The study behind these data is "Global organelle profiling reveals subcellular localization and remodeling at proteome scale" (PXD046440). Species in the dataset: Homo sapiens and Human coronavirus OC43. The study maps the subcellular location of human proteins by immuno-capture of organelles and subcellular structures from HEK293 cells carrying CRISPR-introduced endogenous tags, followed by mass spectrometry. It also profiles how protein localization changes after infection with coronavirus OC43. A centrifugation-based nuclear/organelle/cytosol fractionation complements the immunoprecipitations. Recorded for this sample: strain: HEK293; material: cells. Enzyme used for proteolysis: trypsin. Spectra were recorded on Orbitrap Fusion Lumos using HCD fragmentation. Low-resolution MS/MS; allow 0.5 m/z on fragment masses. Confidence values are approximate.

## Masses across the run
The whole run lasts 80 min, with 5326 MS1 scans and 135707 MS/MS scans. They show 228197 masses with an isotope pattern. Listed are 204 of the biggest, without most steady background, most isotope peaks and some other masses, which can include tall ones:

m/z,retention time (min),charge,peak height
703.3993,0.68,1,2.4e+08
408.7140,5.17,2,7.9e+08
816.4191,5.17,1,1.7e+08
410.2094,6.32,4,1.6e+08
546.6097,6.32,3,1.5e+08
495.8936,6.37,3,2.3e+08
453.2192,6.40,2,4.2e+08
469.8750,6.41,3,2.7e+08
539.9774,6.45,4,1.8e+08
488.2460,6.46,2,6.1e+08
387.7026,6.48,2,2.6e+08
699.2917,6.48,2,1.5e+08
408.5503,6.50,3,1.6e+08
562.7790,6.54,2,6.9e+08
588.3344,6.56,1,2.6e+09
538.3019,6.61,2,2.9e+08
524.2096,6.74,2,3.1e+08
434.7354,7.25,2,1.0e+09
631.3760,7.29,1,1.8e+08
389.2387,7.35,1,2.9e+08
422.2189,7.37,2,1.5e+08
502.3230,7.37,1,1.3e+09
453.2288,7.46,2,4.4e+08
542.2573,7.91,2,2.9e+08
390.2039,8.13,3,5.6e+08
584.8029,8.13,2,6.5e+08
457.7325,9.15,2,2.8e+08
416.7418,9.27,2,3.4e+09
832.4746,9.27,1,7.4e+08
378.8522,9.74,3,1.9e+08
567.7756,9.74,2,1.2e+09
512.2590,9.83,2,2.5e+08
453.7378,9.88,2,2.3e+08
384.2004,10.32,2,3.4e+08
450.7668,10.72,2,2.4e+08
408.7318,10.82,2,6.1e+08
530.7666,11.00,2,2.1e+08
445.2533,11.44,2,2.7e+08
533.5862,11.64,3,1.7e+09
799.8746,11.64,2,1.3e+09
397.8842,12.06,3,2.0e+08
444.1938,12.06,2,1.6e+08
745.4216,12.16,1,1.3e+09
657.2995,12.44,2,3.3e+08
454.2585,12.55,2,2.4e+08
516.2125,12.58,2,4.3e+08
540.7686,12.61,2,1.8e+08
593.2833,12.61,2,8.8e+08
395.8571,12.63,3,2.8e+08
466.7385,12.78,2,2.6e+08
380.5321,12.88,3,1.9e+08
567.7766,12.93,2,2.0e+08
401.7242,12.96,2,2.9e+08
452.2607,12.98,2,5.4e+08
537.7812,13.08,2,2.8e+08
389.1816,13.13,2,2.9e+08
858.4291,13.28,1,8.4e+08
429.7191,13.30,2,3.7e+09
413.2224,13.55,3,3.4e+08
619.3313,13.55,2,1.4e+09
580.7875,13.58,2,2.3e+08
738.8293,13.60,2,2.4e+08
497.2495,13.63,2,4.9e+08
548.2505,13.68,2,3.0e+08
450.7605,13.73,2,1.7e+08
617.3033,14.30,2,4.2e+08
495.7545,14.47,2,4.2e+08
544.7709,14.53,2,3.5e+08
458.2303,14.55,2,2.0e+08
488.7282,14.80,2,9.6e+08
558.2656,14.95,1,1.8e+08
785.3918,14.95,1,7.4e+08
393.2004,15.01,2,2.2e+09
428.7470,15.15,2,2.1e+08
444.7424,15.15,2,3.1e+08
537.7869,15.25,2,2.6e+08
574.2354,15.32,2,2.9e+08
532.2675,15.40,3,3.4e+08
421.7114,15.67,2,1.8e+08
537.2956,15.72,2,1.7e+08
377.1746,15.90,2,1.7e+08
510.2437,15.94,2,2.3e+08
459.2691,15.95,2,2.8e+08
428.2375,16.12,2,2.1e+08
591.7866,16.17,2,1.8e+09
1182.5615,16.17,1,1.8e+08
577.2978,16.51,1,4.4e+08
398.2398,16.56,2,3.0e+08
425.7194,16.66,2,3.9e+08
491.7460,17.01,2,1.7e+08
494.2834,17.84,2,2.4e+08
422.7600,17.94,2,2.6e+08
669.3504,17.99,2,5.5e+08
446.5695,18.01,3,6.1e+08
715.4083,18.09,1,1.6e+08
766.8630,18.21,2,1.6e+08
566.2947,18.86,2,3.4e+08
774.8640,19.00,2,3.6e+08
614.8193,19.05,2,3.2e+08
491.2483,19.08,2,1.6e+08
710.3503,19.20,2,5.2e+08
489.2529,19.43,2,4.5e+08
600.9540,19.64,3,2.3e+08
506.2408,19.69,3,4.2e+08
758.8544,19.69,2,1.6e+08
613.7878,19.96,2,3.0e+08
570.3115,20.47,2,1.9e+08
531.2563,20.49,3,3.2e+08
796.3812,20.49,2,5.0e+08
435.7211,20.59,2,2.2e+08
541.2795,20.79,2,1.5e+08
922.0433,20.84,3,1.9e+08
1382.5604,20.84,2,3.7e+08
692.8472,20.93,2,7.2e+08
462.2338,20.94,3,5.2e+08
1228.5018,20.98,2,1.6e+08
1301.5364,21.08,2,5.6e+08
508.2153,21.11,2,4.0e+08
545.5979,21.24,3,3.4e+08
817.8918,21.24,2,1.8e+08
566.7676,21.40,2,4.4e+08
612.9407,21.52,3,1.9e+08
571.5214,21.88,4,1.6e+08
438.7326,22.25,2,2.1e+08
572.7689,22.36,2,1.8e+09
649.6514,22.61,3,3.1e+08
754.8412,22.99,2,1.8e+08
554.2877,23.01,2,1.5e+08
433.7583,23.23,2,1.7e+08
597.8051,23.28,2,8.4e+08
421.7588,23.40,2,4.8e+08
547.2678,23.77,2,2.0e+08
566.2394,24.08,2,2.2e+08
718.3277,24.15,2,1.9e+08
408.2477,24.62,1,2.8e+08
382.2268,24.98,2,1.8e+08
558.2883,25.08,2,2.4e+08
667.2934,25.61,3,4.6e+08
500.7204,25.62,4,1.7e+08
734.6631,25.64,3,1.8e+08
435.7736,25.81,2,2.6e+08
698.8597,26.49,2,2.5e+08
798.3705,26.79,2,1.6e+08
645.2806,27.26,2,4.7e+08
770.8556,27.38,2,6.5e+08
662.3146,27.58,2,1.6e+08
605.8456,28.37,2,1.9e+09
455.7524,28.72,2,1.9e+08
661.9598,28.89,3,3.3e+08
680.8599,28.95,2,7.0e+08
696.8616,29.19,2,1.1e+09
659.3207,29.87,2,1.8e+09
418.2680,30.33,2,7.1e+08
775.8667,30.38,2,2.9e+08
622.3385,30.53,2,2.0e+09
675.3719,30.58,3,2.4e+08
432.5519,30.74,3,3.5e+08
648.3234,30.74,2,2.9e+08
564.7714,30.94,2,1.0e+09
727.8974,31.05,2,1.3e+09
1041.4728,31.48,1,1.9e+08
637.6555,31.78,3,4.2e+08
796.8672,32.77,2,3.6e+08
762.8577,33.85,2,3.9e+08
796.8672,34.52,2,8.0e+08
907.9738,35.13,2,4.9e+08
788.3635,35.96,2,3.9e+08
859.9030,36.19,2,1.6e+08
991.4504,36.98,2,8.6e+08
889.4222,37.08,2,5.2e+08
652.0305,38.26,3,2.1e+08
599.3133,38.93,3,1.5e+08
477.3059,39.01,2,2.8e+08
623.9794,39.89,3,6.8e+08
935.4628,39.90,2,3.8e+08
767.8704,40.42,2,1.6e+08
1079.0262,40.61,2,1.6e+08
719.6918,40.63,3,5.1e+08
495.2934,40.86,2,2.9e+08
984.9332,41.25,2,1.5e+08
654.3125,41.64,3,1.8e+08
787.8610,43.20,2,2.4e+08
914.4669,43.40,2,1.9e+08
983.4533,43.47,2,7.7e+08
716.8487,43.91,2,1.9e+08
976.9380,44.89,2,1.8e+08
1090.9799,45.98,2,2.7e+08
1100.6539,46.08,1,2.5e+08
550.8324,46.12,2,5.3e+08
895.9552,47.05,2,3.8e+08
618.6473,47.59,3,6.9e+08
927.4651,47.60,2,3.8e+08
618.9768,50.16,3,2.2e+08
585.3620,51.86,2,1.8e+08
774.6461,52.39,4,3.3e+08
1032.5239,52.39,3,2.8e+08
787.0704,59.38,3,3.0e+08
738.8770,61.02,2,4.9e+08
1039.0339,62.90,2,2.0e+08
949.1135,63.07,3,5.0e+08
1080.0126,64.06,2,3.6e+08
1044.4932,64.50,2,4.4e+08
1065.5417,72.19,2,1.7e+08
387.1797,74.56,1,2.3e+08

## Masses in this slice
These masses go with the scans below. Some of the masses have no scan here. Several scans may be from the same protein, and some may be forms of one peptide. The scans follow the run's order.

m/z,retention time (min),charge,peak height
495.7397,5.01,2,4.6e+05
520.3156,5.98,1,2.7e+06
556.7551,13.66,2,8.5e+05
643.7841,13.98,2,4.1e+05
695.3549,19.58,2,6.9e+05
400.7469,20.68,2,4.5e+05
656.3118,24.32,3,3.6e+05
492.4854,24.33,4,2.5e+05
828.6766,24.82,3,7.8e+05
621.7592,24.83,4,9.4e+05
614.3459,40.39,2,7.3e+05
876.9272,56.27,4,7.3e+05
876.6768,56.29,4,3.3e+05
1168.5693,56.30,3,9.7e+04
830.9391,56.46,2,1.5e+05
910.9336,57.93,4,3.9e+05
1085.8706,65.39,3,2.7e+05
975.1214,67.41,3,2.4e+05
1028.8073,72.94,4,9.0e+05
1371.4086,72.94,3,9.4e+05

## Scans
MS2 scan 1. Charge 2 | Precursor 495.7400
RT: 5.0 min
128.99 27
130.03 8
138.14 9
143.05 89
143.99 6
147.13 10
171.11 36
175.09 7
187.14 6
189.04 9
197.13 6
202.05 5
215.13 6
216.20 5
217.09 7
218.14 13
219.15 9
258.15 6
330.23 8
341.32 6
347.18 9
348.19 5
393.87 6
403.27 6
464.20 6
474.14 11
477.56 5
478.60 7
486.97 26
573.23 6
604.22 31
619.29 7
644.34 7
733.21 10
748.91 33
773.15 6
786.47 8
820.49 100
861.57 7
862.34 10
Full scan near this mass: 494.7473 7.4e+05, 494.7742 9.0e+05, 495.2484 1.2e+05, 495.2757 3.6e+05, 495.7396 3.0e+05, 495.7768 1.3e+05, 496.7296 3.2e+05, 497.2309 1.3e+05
Assignments: 143.05 a2, 147.13 y1, 171.11 b2, 218.14 y2, 258.15 b3, 330.23 y3-17, 347.18 y3, 486.97 parent-18^2+, 604.22 y6, 644.34 b7, 733.21 y7, 820.49 y8
Best match: AVSEGAEEAK
Assignment confidence: very high, 99%
Protein: Uncharacterized protein KIAA1671 (KIAA1671, Q9BY89)

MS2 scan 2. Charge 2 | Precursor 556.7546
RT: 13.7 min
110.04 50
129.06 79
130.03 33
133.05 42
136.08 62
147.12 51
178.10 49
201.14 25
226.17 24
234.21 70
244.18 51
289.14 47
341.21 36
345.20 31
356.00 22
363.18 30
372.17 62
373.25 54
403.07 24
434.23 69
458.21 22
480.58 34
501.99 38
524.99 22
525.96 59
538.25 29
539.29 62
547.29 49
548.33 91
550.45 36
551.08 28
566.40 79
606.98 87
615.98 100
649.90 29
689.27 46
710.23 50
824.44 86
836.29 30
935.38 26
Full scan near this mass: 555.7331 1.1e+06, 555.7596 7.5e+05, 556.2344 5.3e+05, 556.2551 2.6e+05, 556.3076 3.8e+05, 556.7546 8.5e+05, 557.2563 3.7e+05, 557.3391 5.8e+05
Assignments: 129.06 y1-18, 133.05 a1, 136.08 Y immonium, 147.12 y1, 234.21 y2, 289.14 b2, 356.00 y6^2+, 363.18 y3, 403.07 b3, 434.23 y4, 538.25 a4, 547.29 y5, 710.23 y6, 824.44 y7, 935.38 y8-17
Best match: C[Carbamidomethyl]QNYLAESK
Assignment confidence: very high, 99%
Protein: Uncharacterized protein KIAA1671 (KIAA1671, Q9BY89)

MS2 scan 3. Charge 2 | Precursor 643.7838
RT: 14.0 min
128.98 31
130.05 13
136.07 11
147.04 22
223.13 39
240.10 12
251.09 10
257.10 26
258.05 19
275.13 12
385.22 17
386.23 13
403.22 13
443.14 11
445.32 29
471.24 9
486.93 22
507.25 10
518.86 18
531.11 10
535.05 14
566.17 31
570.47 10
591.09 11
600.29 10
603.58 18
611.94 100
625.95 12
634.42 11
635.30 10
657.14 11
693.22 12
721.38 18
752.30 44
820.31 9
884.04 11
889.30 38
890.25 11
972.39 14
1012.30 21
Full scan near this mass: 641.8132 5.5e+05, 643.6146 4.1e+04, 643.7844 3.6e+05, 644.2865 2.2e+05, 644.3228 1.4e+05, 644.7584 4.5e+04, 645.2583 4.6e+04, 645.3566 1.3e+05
Assignments: 128.98 y1-18, 136.07 Y immonium, 147.04 y1, 223.13 a2, 251.09 b2, 257.10 y2-18, 275.13 y2, 385.22 y3-18, 403.22 y3, 445.32 y6^2+, 518.86 y7^2+, 535.05 b4, 566.17 y4, 600.29 y8^2+, 693.22 a5, 721.38 b5, 752.30 y5, 889.30 y6, 890.25 y6 M+1, 1012.30 b7
Best match: SYM[Oxidation]HWYQQK
Assignment confidence: very high, 99%

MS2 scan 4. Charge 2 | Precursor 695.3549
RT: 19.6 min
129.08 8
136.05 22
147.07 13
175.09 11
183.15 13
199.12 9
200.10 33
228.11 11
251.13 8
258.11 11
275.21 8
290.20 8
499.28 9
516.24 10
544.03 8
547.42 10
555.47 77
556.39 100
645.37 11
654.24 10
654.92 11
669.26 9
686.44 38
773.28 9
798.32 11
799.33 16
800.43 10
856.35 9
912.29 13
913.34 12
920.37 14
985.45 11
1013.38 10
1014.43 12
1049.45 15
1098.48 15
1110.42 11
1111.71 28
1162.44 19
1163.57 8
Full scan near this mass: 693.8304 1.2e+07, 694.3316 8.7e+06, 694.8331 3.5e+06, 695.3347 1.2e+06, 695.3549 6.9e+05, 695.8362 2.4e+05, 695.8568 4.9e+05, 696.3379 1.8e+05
Assignments: 129.08 y1-18, 147.07 y1, 200.10 a2, 228.11 b2, 258.11 y2-17, 275.21 y2, 499.28 y4-17, 516.24 y4, 645.37 y5, 686.44 parent-18^2+, 773.28 y6, 856.35 b7-18, 920.37 y7, 985.45 b8-17, 1049.45 y8, 1098.48 b9-17, 1162.44 y9, 1163.57 y9 M+1
Best match: QVLEM[Oxidation]QEQLQK
Assignment confidence: very high, 99%
Protein: V-type proton ATPase 116 kDa subunit a 2 (ATP6V0A2, Q9Y487)

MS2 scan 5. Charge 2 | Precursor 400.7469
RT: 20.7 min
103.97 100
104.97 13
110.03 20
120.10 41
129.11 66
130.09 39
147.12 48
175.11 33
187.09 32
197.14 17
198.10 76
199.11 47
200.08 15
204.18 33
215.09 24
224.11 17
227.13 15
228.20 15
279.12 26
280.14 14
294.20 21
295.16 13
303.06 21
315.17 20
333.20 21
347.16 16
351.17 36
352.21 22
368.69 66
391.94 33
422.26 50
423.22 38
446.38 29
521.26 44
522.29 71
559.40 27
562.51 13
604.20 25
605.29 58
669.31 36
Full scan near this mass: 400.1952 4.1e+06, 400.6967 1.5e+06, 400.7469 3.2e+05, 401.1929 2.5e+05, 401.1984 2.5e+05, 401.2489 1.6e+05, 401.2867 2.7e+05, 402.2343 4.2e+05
Assignments: 129.11 y1-18, 147.12 y1, 204.18 y2, 224.11 b2-18, 315.17 y3-18, 333.20 y3, 391.94 parent-18^2+, 446.38 y4, 559.40 y5
Best match: QLILEGK
Assignment confidence: high, 85%
Lower-ranked matches: LQIELGK (very low, 15%)
Protein: Probable ATP-dependent RNA helicase DDX49 (DDX49, Q9Y6V7)

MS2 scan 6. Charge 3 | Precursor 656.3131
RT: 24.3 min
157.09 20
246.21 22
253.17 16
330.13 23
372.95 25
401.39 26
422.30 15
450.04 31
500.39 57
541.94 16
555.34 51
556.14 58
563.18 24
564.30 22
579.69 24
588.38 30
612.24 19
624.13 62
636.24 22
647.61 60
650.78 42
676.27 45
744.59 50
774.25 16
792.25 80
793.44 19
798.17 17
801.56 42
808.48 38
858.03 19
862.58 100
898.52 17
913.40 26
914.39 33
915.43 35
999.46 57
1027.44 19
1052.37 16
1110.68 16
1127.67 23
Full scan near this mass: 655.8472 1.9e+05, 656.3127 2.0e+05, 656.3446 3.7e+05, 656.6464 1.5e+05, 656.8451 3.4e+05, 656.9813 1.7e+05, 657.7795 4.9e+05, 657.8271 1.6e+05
Assignments: 372.95 y7^2+, 401.39 y8^2+ or b3, 579.69 y11-18^2+, 588.38 y11^2+, 612.24 b10^2+, 647.61 y6, 650.78 parent-18^3+, 744.59 y7, 792.25 b6, 793.44 b6 M+1, 801.56 y8, 898.52 y9-17, 915.43 y9, 1052.37 b8
Best match: ERDFEDPYNGPGSSLRK
Assignment confidence: high, 90%
Protein: SH2 domain-containing adapter protein B (SHB, Q15464)

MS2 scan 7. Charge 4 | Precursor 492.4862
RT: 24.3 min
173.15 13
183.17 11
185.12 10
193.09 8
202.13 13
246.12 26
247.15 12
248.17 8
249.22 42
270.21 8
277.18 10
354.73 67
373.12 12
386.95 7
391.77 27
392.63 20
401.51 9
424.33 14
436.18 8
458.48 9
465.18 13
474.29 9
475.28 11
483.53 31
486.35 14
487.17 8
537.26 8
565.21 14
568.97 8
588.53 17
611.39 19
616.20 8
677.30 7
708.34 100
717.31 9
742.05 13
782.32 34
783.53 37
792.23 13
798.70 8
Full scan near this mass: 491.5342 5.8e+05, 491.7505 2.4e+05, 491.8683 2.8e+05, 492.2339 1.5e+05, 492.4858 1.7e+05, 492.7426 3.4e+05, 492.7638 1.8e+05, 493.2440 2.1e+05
Assignments: 373.12 a3 or y7^2+, 401.51 y8^2+, 458.48 y9^2+, 486.35 y4-17, 588.53 y11^2+, 677.30 b5, 792.23 b6
Best match: ERDFEDPYNGPGSSLRK
Assignment confidence: high, 90%
Protein: SH2 domain-containing adapter protein B (SHB, Q15464)

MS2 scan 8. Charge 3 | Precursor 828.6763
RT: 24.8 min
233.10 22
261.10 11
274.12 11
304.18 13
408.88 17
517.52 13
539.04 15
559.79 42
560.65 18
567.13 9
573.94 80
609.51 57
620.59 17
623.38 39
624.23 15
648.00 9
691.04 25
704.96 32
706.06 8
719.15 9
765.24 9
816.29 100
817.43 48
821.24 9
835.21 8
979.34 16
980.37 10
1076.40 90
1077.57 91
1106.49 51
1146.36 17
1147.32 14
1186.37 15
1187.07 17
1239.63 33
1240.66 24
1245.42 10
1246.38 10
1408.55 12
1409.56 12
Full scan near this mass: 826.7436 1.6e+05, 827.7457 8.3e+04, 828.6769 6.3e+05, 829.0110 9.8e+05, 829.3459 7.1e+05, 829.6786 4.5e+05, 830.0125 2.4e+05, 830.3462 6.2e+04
Assignments: 274.12 b2, 304.18 y2, 408.88 y7^2+, 539.04 y9^2+, 573.94 b8^2+, 620.59 y10^2+, 623.38 b9^2+, 704.96 b10^2+, 719.15 y6, 816.29 y7, 817.43 y7 M+1, 821.24 a6, 835.21 b12^2+, 979.34 y8, 980.37 y8 M+1, 1076.40 y9, 1146.36 b8, 1147.32 b8 M+1, 1186.37 y18^2+, 1239.63 y10, 1240.66 y10 M+1, 1245.42 b9, 1408.55 b10, 1409.56 b10 M+1
Best match: IC[Carbamidomethyl]DC[Carbamidomethyl]YHC[Carbamidomethyl]HVYPYPNTAEER
Assignment confidence: very high, 99%
Protein: V-type proton ATPase 116 kDa subunit a 2 (ATP6V0A2, Q9Y487)

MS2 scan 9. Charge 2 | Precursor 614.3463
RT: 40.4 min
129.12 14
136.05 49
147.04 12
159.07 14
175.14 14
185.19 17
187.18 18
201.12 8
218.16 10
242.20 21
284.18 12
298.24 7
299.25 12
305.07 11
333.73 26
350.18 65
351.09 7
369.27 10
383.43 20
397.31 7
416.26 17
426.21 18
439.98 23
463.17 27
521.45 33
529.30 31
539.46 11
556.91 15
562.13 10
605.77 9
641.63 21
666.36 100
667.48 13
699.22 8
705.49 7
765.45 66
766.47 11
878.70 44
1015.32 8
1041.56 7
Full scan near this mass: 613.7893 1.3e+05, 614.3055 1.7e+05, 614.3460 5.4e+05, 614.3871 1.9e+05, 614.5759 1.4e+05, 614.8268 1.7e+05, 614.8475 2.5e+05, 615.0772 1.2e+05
Assignments: 136.05 Y immonium, 159.07 a2, 175.14 y1, 187.18 b2, 333.73 y5^2+, 350.18 b3, 351.09 b3 M+1, 383.43 y6^2+, 416.26 y3, 439.98 y7^2+, 463.17 b4, 521.45 y8^2+, 529.30 y4, 556.91 y9^2+, 666.36 y5, 667.48 y5 M+1, 699.22 b6, 765.45 y6, 766.47 y6 M+1, 878.70 y7, 1041.56 y8
Best match: DAYLVHLIQR
Assignment confidence: very high, 99%
Protein: Probable ATP-dependent RNA helicase DDX49 (DDX49, Q9Y6V7)

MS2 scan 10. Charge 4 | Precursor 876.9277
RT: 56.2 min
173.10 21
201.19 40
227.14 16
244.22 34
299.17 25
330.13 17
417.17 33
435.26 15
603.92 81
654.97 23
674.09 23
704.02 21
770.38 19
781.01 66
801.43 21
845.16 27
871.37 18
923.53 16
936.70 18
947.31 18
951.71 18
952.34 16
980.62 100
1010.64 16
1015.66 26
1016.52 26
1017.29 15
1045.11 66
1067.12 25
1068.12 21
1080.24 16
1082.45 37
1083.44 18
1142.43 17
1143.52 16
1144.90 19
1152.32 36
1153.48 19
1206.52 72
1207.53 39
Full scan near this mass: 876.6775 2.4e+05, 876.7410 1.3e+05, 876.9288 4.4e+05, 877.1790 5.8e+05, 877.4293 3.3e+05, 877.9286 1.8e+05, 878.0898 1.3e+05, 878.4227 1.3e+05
Assignments: 173.10 a2, 201.19 b2, 227.14 y2-17, 244.22 y2, 330.13 b3, 674.09 b14^2+, 770.38 y7, 845.16 y15^2+ or y26^3+, 951.71 y18^2+, 1015.66 y20^2+, 1142.43 b12-18, 1144.90 y35^3+
Best match: AEEAGEGRGDSTGEAGAGGGVEPSLEHLLDIQGLPK with an M+1 precursor
Assignment confidence: high, 90%
Protein: Transmembrane and ubiquitin-like domain-containing protein 2 (TMUB2, Q71RG4)

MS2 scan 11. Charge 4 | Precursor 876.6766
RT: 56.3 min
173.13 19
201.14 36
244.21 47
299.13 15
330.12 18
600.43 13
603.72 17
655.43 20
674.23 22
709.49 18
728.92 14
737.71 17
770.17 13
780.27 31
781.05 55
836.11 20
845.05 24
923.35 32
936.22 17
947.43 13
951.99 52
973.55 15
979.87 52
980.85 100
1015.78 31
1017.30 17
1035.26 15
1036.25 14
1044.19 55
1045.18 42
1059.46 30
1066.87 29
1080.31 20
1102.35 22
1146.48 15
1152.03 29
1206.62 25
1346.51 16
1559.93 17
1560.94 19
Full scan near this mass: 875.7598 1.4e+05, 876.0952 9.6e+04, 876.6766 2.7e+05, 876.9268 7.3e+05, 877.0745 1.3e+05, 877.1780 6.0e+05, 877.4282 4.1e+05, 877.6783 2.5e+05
Assignments: 173.13 a2, 201.14 b2, 244.21 y2, 330.12 b3, 655.43 y6, 674.23 b14^2+, 709.49 b15^2+, 728.92 b16-18^2+, 737.71 b16^2+, 845.05 y15^2+ or y26^3+, 923.35 y17^2+, 951.99 y18^2+, 979.87 y19^2+, 1015.78 y20^2+, 1035.26 y21-18^2+ or y32^3+, 1044.19 y21^2+, 1059.46 b11, 1346.51 b14, 1559.93 y14, 1560.94 y14 M+1
Best match: AEEAGEGRGDSTGEAGAGGGVEPSLEHLLDIQGLPK
Assignment confidence: high, 90%
Protein: Transmembrane and ubiquitin-like domain-containing protein 2 (TMUB2, Q71RG4)

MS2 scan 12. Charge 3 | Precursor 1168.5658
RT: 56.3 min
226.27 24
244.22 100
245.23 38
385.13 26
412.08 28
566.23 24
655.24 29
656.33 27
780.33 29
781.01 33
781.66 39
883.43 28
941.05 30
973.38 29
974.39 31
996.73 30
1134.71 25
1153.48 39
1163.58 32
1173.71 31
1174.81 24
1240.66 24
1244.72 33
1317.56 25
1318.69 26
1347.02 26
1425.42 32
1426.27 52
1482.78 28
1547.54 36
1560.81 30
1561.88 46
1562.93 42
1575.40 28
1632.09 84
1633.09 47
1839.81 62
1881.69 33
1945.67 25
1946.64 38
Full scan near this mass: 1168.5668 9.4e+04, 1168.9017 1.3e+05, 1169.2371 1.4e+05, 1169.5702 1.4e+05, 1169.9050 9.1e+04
Assignments: 226.27 y2-18, 244.22 y2, 655.24 y6, 780.33 y14^2+, 883.43 y8 or y27^3+, 973.38 y30^3+ or b22^2+, 996.73 y9, 1318.69 a14, 1425.42 b30^2+
Best match: AEEAGEGRGDSTGEAGAGGGVEPSLEHLLDIQGLPK
Assignment confidence: low, 60%
Protein: Transmembrane and ubiquitin-like domain-containing protein 2 (TMUB2, Q71RG4), if the peptide is right

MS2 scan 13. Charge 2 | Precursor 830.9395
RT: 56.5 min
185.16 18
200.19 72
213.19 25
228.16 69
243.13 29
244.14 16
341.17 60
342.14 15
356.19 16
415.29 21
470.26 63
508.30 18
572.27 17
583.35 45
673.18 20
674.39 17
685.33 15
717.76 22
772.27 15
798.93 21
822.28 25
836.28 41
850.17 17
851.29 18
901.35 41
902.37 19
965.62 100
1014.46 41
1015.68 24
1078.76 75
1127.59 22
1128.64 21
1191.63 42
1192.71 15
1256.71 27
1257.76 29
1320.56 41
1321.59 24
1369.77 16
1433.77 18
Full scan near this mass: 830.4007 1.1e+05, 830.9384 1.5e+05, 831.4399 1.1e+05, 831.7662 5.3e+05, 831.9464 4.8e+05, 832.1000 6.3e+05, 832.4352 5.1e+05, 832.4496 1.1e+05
Assignments: 200.19 a2, 228.16 b2, 341.17 b3, 470.26 b4, 572.27 y4, 583.35 b5, 673.18 y5, 717.76 y11^2+, 822.28 parent-18^2+, 836.28 y6, 965.62 y7, 1078.76 y8, 1191.63 y9, 1192.71 y9 M+1, 1320.56 y10, 1321.59 y10 M+1, 1433.77 y11
Best match: NLLELIEYTHM[Oxidation]LR
Assignment confidence: very high, 99%
Protein: V-type proton ATPase 116 kDa subunit a 2 (ATP6V0A2, Q9Y487)

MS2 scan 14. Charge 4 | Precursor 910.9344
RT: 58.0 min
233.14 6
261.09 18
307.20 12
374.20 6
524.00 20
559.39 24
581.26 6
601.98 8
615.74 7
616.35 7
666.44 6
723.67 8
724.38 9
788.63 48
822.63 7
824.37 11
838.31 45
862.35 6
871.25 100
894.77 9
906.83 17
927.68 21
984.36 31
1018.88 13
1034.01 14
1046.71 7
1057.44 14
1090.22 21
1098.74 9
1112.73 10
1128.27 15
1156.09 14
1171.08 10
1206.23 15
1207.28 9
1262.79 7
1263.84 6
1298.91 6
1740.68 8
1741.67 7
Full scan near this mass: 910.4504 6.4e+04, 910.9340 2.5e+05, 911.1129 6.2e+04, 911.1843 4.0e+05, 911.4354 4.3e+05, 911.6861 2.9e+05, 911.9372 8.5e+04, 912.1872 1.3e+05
Assignments: 233.14 a2, 261.09 b2, 307.20 y2, 374.20 b3, 524.00 b9^2+, 559.39 b10^2+ or b15^3+, 615.74 b11^2+, 666.44 b12^2+, 723.67 b13^2+, 788.63 b14^2+, 838.31 b15^2+, 871.25 y14^2+, 894.77 b16^2+, 906.83 parent-18^4+, 927.68 y15^2+, 984.36 y16^2+, 1018.88 y26^3+, 1046.71 b9, 1090.22 y28^3+, 1206.23 y20^2+, 1262.79 y21^2+, 1740.68 y14, 1741.67 y14 M+1
Best match: MEIVDHALHALTDEVIIPHSGWEREPNEDC[Carbamidomethyl]K
Assignment confidence: high, 90%
Protein: Catenin delta-1 (CTNND1, O60716)

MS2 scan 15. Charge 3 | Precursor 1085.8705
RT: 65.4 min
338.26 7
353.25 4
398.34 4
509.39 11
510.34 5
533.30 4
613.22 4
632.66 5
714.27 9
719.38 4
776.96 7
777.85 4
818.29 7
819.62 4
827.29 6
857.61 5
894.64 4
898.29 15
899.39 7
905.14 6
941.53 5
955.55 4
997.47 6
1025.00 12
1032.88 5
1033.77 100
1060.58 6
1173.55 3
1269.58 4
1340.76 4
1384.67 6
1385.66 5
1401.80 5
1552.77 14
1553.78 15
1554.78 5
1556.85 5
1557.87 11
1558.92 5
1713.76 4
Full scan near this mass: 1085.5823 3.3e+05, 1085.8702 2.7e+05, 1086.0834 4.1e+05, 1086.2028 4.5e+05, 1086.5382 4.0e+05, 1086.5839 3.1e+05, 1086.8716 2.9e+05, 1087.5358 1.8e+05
Assignments: 338.26 y2, 613.22 y4, 714.27 y5, 719.38 b6, 776.96 y14^2+, 818.29 b7, 827.29 y6, 898.29 y7, 899.39 y7 M+1, 997.47 y8, 1384.67 y12, 1385.66 y12 M+1, 1552.77 y14, 1553.78 y14 M+1
Best match: LYQSNLVLVSAINGAC[Carbamidomethyl]PAGGC[Carbamidomethyl]LVALTC[Carbamidomethyl]DYR
Assignment confidence: high, 90%
Protein: Enoyl-CoA delta isomerase 1, mitochondrial (ECI1, P42126)

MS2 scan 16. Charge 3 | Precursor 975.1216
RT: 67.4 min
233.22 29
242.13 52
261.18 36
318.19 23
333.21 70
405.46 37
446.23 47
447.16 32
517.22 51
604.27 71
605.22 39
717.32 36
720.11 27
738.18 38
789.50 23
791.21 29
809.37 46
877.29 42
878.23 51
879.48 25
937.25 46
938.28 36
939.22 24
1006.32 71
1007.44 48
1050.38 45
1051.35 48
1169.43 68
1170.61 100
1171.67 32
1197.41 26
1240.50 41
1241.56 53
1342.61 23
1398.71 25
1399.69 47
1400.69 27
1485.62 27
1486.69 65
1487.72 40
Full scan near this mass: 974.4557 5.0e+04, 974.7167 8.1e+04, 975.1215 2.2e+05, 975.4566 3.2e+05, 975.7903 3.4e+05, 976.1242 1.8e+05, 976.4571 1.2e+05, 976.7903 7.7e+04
Assignments: 233.22 b4^2+, 318.19 b3, 333.21 y3, 446.23 y4, 517.22 y5, 604.27 y6, 717.32 y7, 720.11 b6-18, 738.18 b6, 791.21 b7-18, 809.37 b7, 877.29 y8, 878.23 b16^2+, 937.25 b8, 938.28 b8 M+1, 1006.32 y9, 1007.44 y9 M+1, 1050.38 b9, 1169.43 y10, 1197.41 b10, 1240.50 y11, 1398.71 y13, 1485.62 y14
Best match: SETM[Oxidation]C[Carbamidomethyl]LAQLFLQSGTAYEC[Carbamidomethyl]LSALGEK
Assignment confidence: very high, 99%
Protein: V-type proton ATPase 116 kDa subunit a 2 (ATP6V0A2, Q9Y487)

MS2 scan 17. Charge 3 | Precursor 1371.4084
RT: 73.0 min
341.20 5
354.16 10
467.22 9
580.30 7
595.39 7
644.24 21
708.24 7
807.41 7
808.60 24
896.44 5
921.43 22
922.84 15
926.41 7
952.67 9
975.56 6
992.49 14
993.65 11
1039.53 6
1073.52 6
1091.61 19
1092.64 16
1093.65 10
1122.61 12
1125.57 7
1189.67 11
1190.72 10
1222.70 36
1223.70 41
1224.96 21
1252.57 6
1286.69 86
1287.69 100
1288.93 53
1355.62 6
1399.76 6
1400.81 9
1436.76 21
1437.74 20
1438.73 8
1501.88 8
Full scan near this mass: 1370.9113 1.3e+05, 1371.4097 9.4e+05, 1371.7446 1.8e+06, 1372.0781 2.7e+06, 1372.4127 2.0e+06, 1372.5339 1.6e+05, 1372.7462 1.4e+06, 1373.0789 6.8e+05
Assignments: 896.44 y7, 921.43 b9, 975.56 b10-17, 992.49 b10, 1073.52 b11-18, 1091.61 b11, 1092.64 y9, 1093.65 y9 M+1, 1189.67 y10, 1223.70 a12, 1286.69 y11, 1399.76 y12, 1436.76 b14, 1437.74 b14 M+1, 1501.88 b28-18^2+
Best match: GVDHLTNAIAVC[Carbamidomethyl]GQPQQLLQVLQQTLPPPVFQM[Oxidation]LLTK
Assignment confidence: high, 90%
Protein: Mitochondrial import receptor subunit TOM20 homolog (TOMM20, Q15388)

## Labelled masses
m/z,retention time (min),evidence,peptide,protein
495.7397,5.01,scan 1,AVSEGAEEAK,KIAA1671
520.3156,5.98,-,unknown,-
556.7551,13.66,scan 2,C[Carbamidomethyl]QNYLAESK,KIAA1671
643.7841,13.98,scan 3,SYM[Oxidation]HWYQQK,-
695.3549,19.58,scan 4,QVLEM[Oxidation]QEQLQK,ATP6V0A2
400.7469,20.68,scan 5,QLILEGK,DDX49
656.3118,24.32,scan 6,ERDFEDPYNGPGSSLRK,SHB
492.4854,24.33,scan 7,ERDFEDPYNGPGSSLRK,SHB
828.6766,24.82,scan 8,IC[Carbamidomethyl]DC[Carbamidomethyl]YHC[Carbamidomethyl]HVYPYPNTAEER,ATP6V0A2
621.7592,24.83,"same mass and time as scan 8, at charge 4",IC[Carbamidomethyl]DC[Carbamidomethyl]YHC[Carbamidomethyl]HVYPYPNTAEER,ATP6V0A2
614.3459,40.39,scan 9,DAYLVHLIQR,DDX49
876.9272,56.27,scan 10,AEEAGEGRGDSTGEAGAGGGVEPSLEHLLDIQGLPK with an M+1 precursor,TMUB2
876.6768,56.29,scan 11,AEEAGEGRGDSTGEAGAGGGVEPSLEHLLDIQGLPK,TMUB2
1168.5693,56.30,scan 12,AEEAGEGRGDSTGEAGAGGGVEPSLEHLLDIQGLPK (uncertain),"TMUB2, if the peptide is right"
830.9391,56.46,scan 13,NLLELIEYTHM[Oxidation]LR,ATP6V0A2
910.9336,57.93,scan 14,MEIVDHALHALTDEVIIPHSGWEREPNEDC[Carbamidomethyl]K,CTNND1
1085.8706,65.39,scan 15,LYQSNLVLVSAINGAC[Carbamidomethyl]PAGGC[Carbamidomethyl]LVALTC[Carbamidomethyl]DYR,ECI1
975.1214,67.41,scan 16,SETM[Oxidation]C[Carbamidomethyl]LAQLFLQSGTAYEC[Carbamidomethyl]LSALGEK,ATP6V0A2
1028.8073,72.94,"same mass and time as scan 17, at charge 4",GVDHLTNAIAVC[Carbamidomethyl]GQPQQLLQVLQQTLPPPVFQM[Oxidation]LLTK,TOMM20
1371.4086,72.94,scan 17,GVDHLTNAIAVC[Carbamidomethyl]GQPQQLLQVLQQTLPPPVFQM[Oxidation]LLTK,TOMM20

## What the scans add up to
- Scans 1 and 2: 2 peptides of Uncharacterized protein KIAA1671 (KIAA1671, Q9BY89). These scans cover residues 159-168 and 1341-1349 of its 1806 residues.
- Scans 4, 8, 13 and 16: 4 peptides of V-type proton ATPase 116 kDa subunit a 2 (ATP6V0A2, Q9Y487). These scans cover residues 7-32, 93-103, 121-133 and 241-259 of its 856 residues.
- Scans 5 and 9: 2 peptides of Probable ATP-dependent RNA helicase DDX49 (DDX49, Q9Y6V7). These scans cover residues 232-241 and 415-421 of its 483 residues.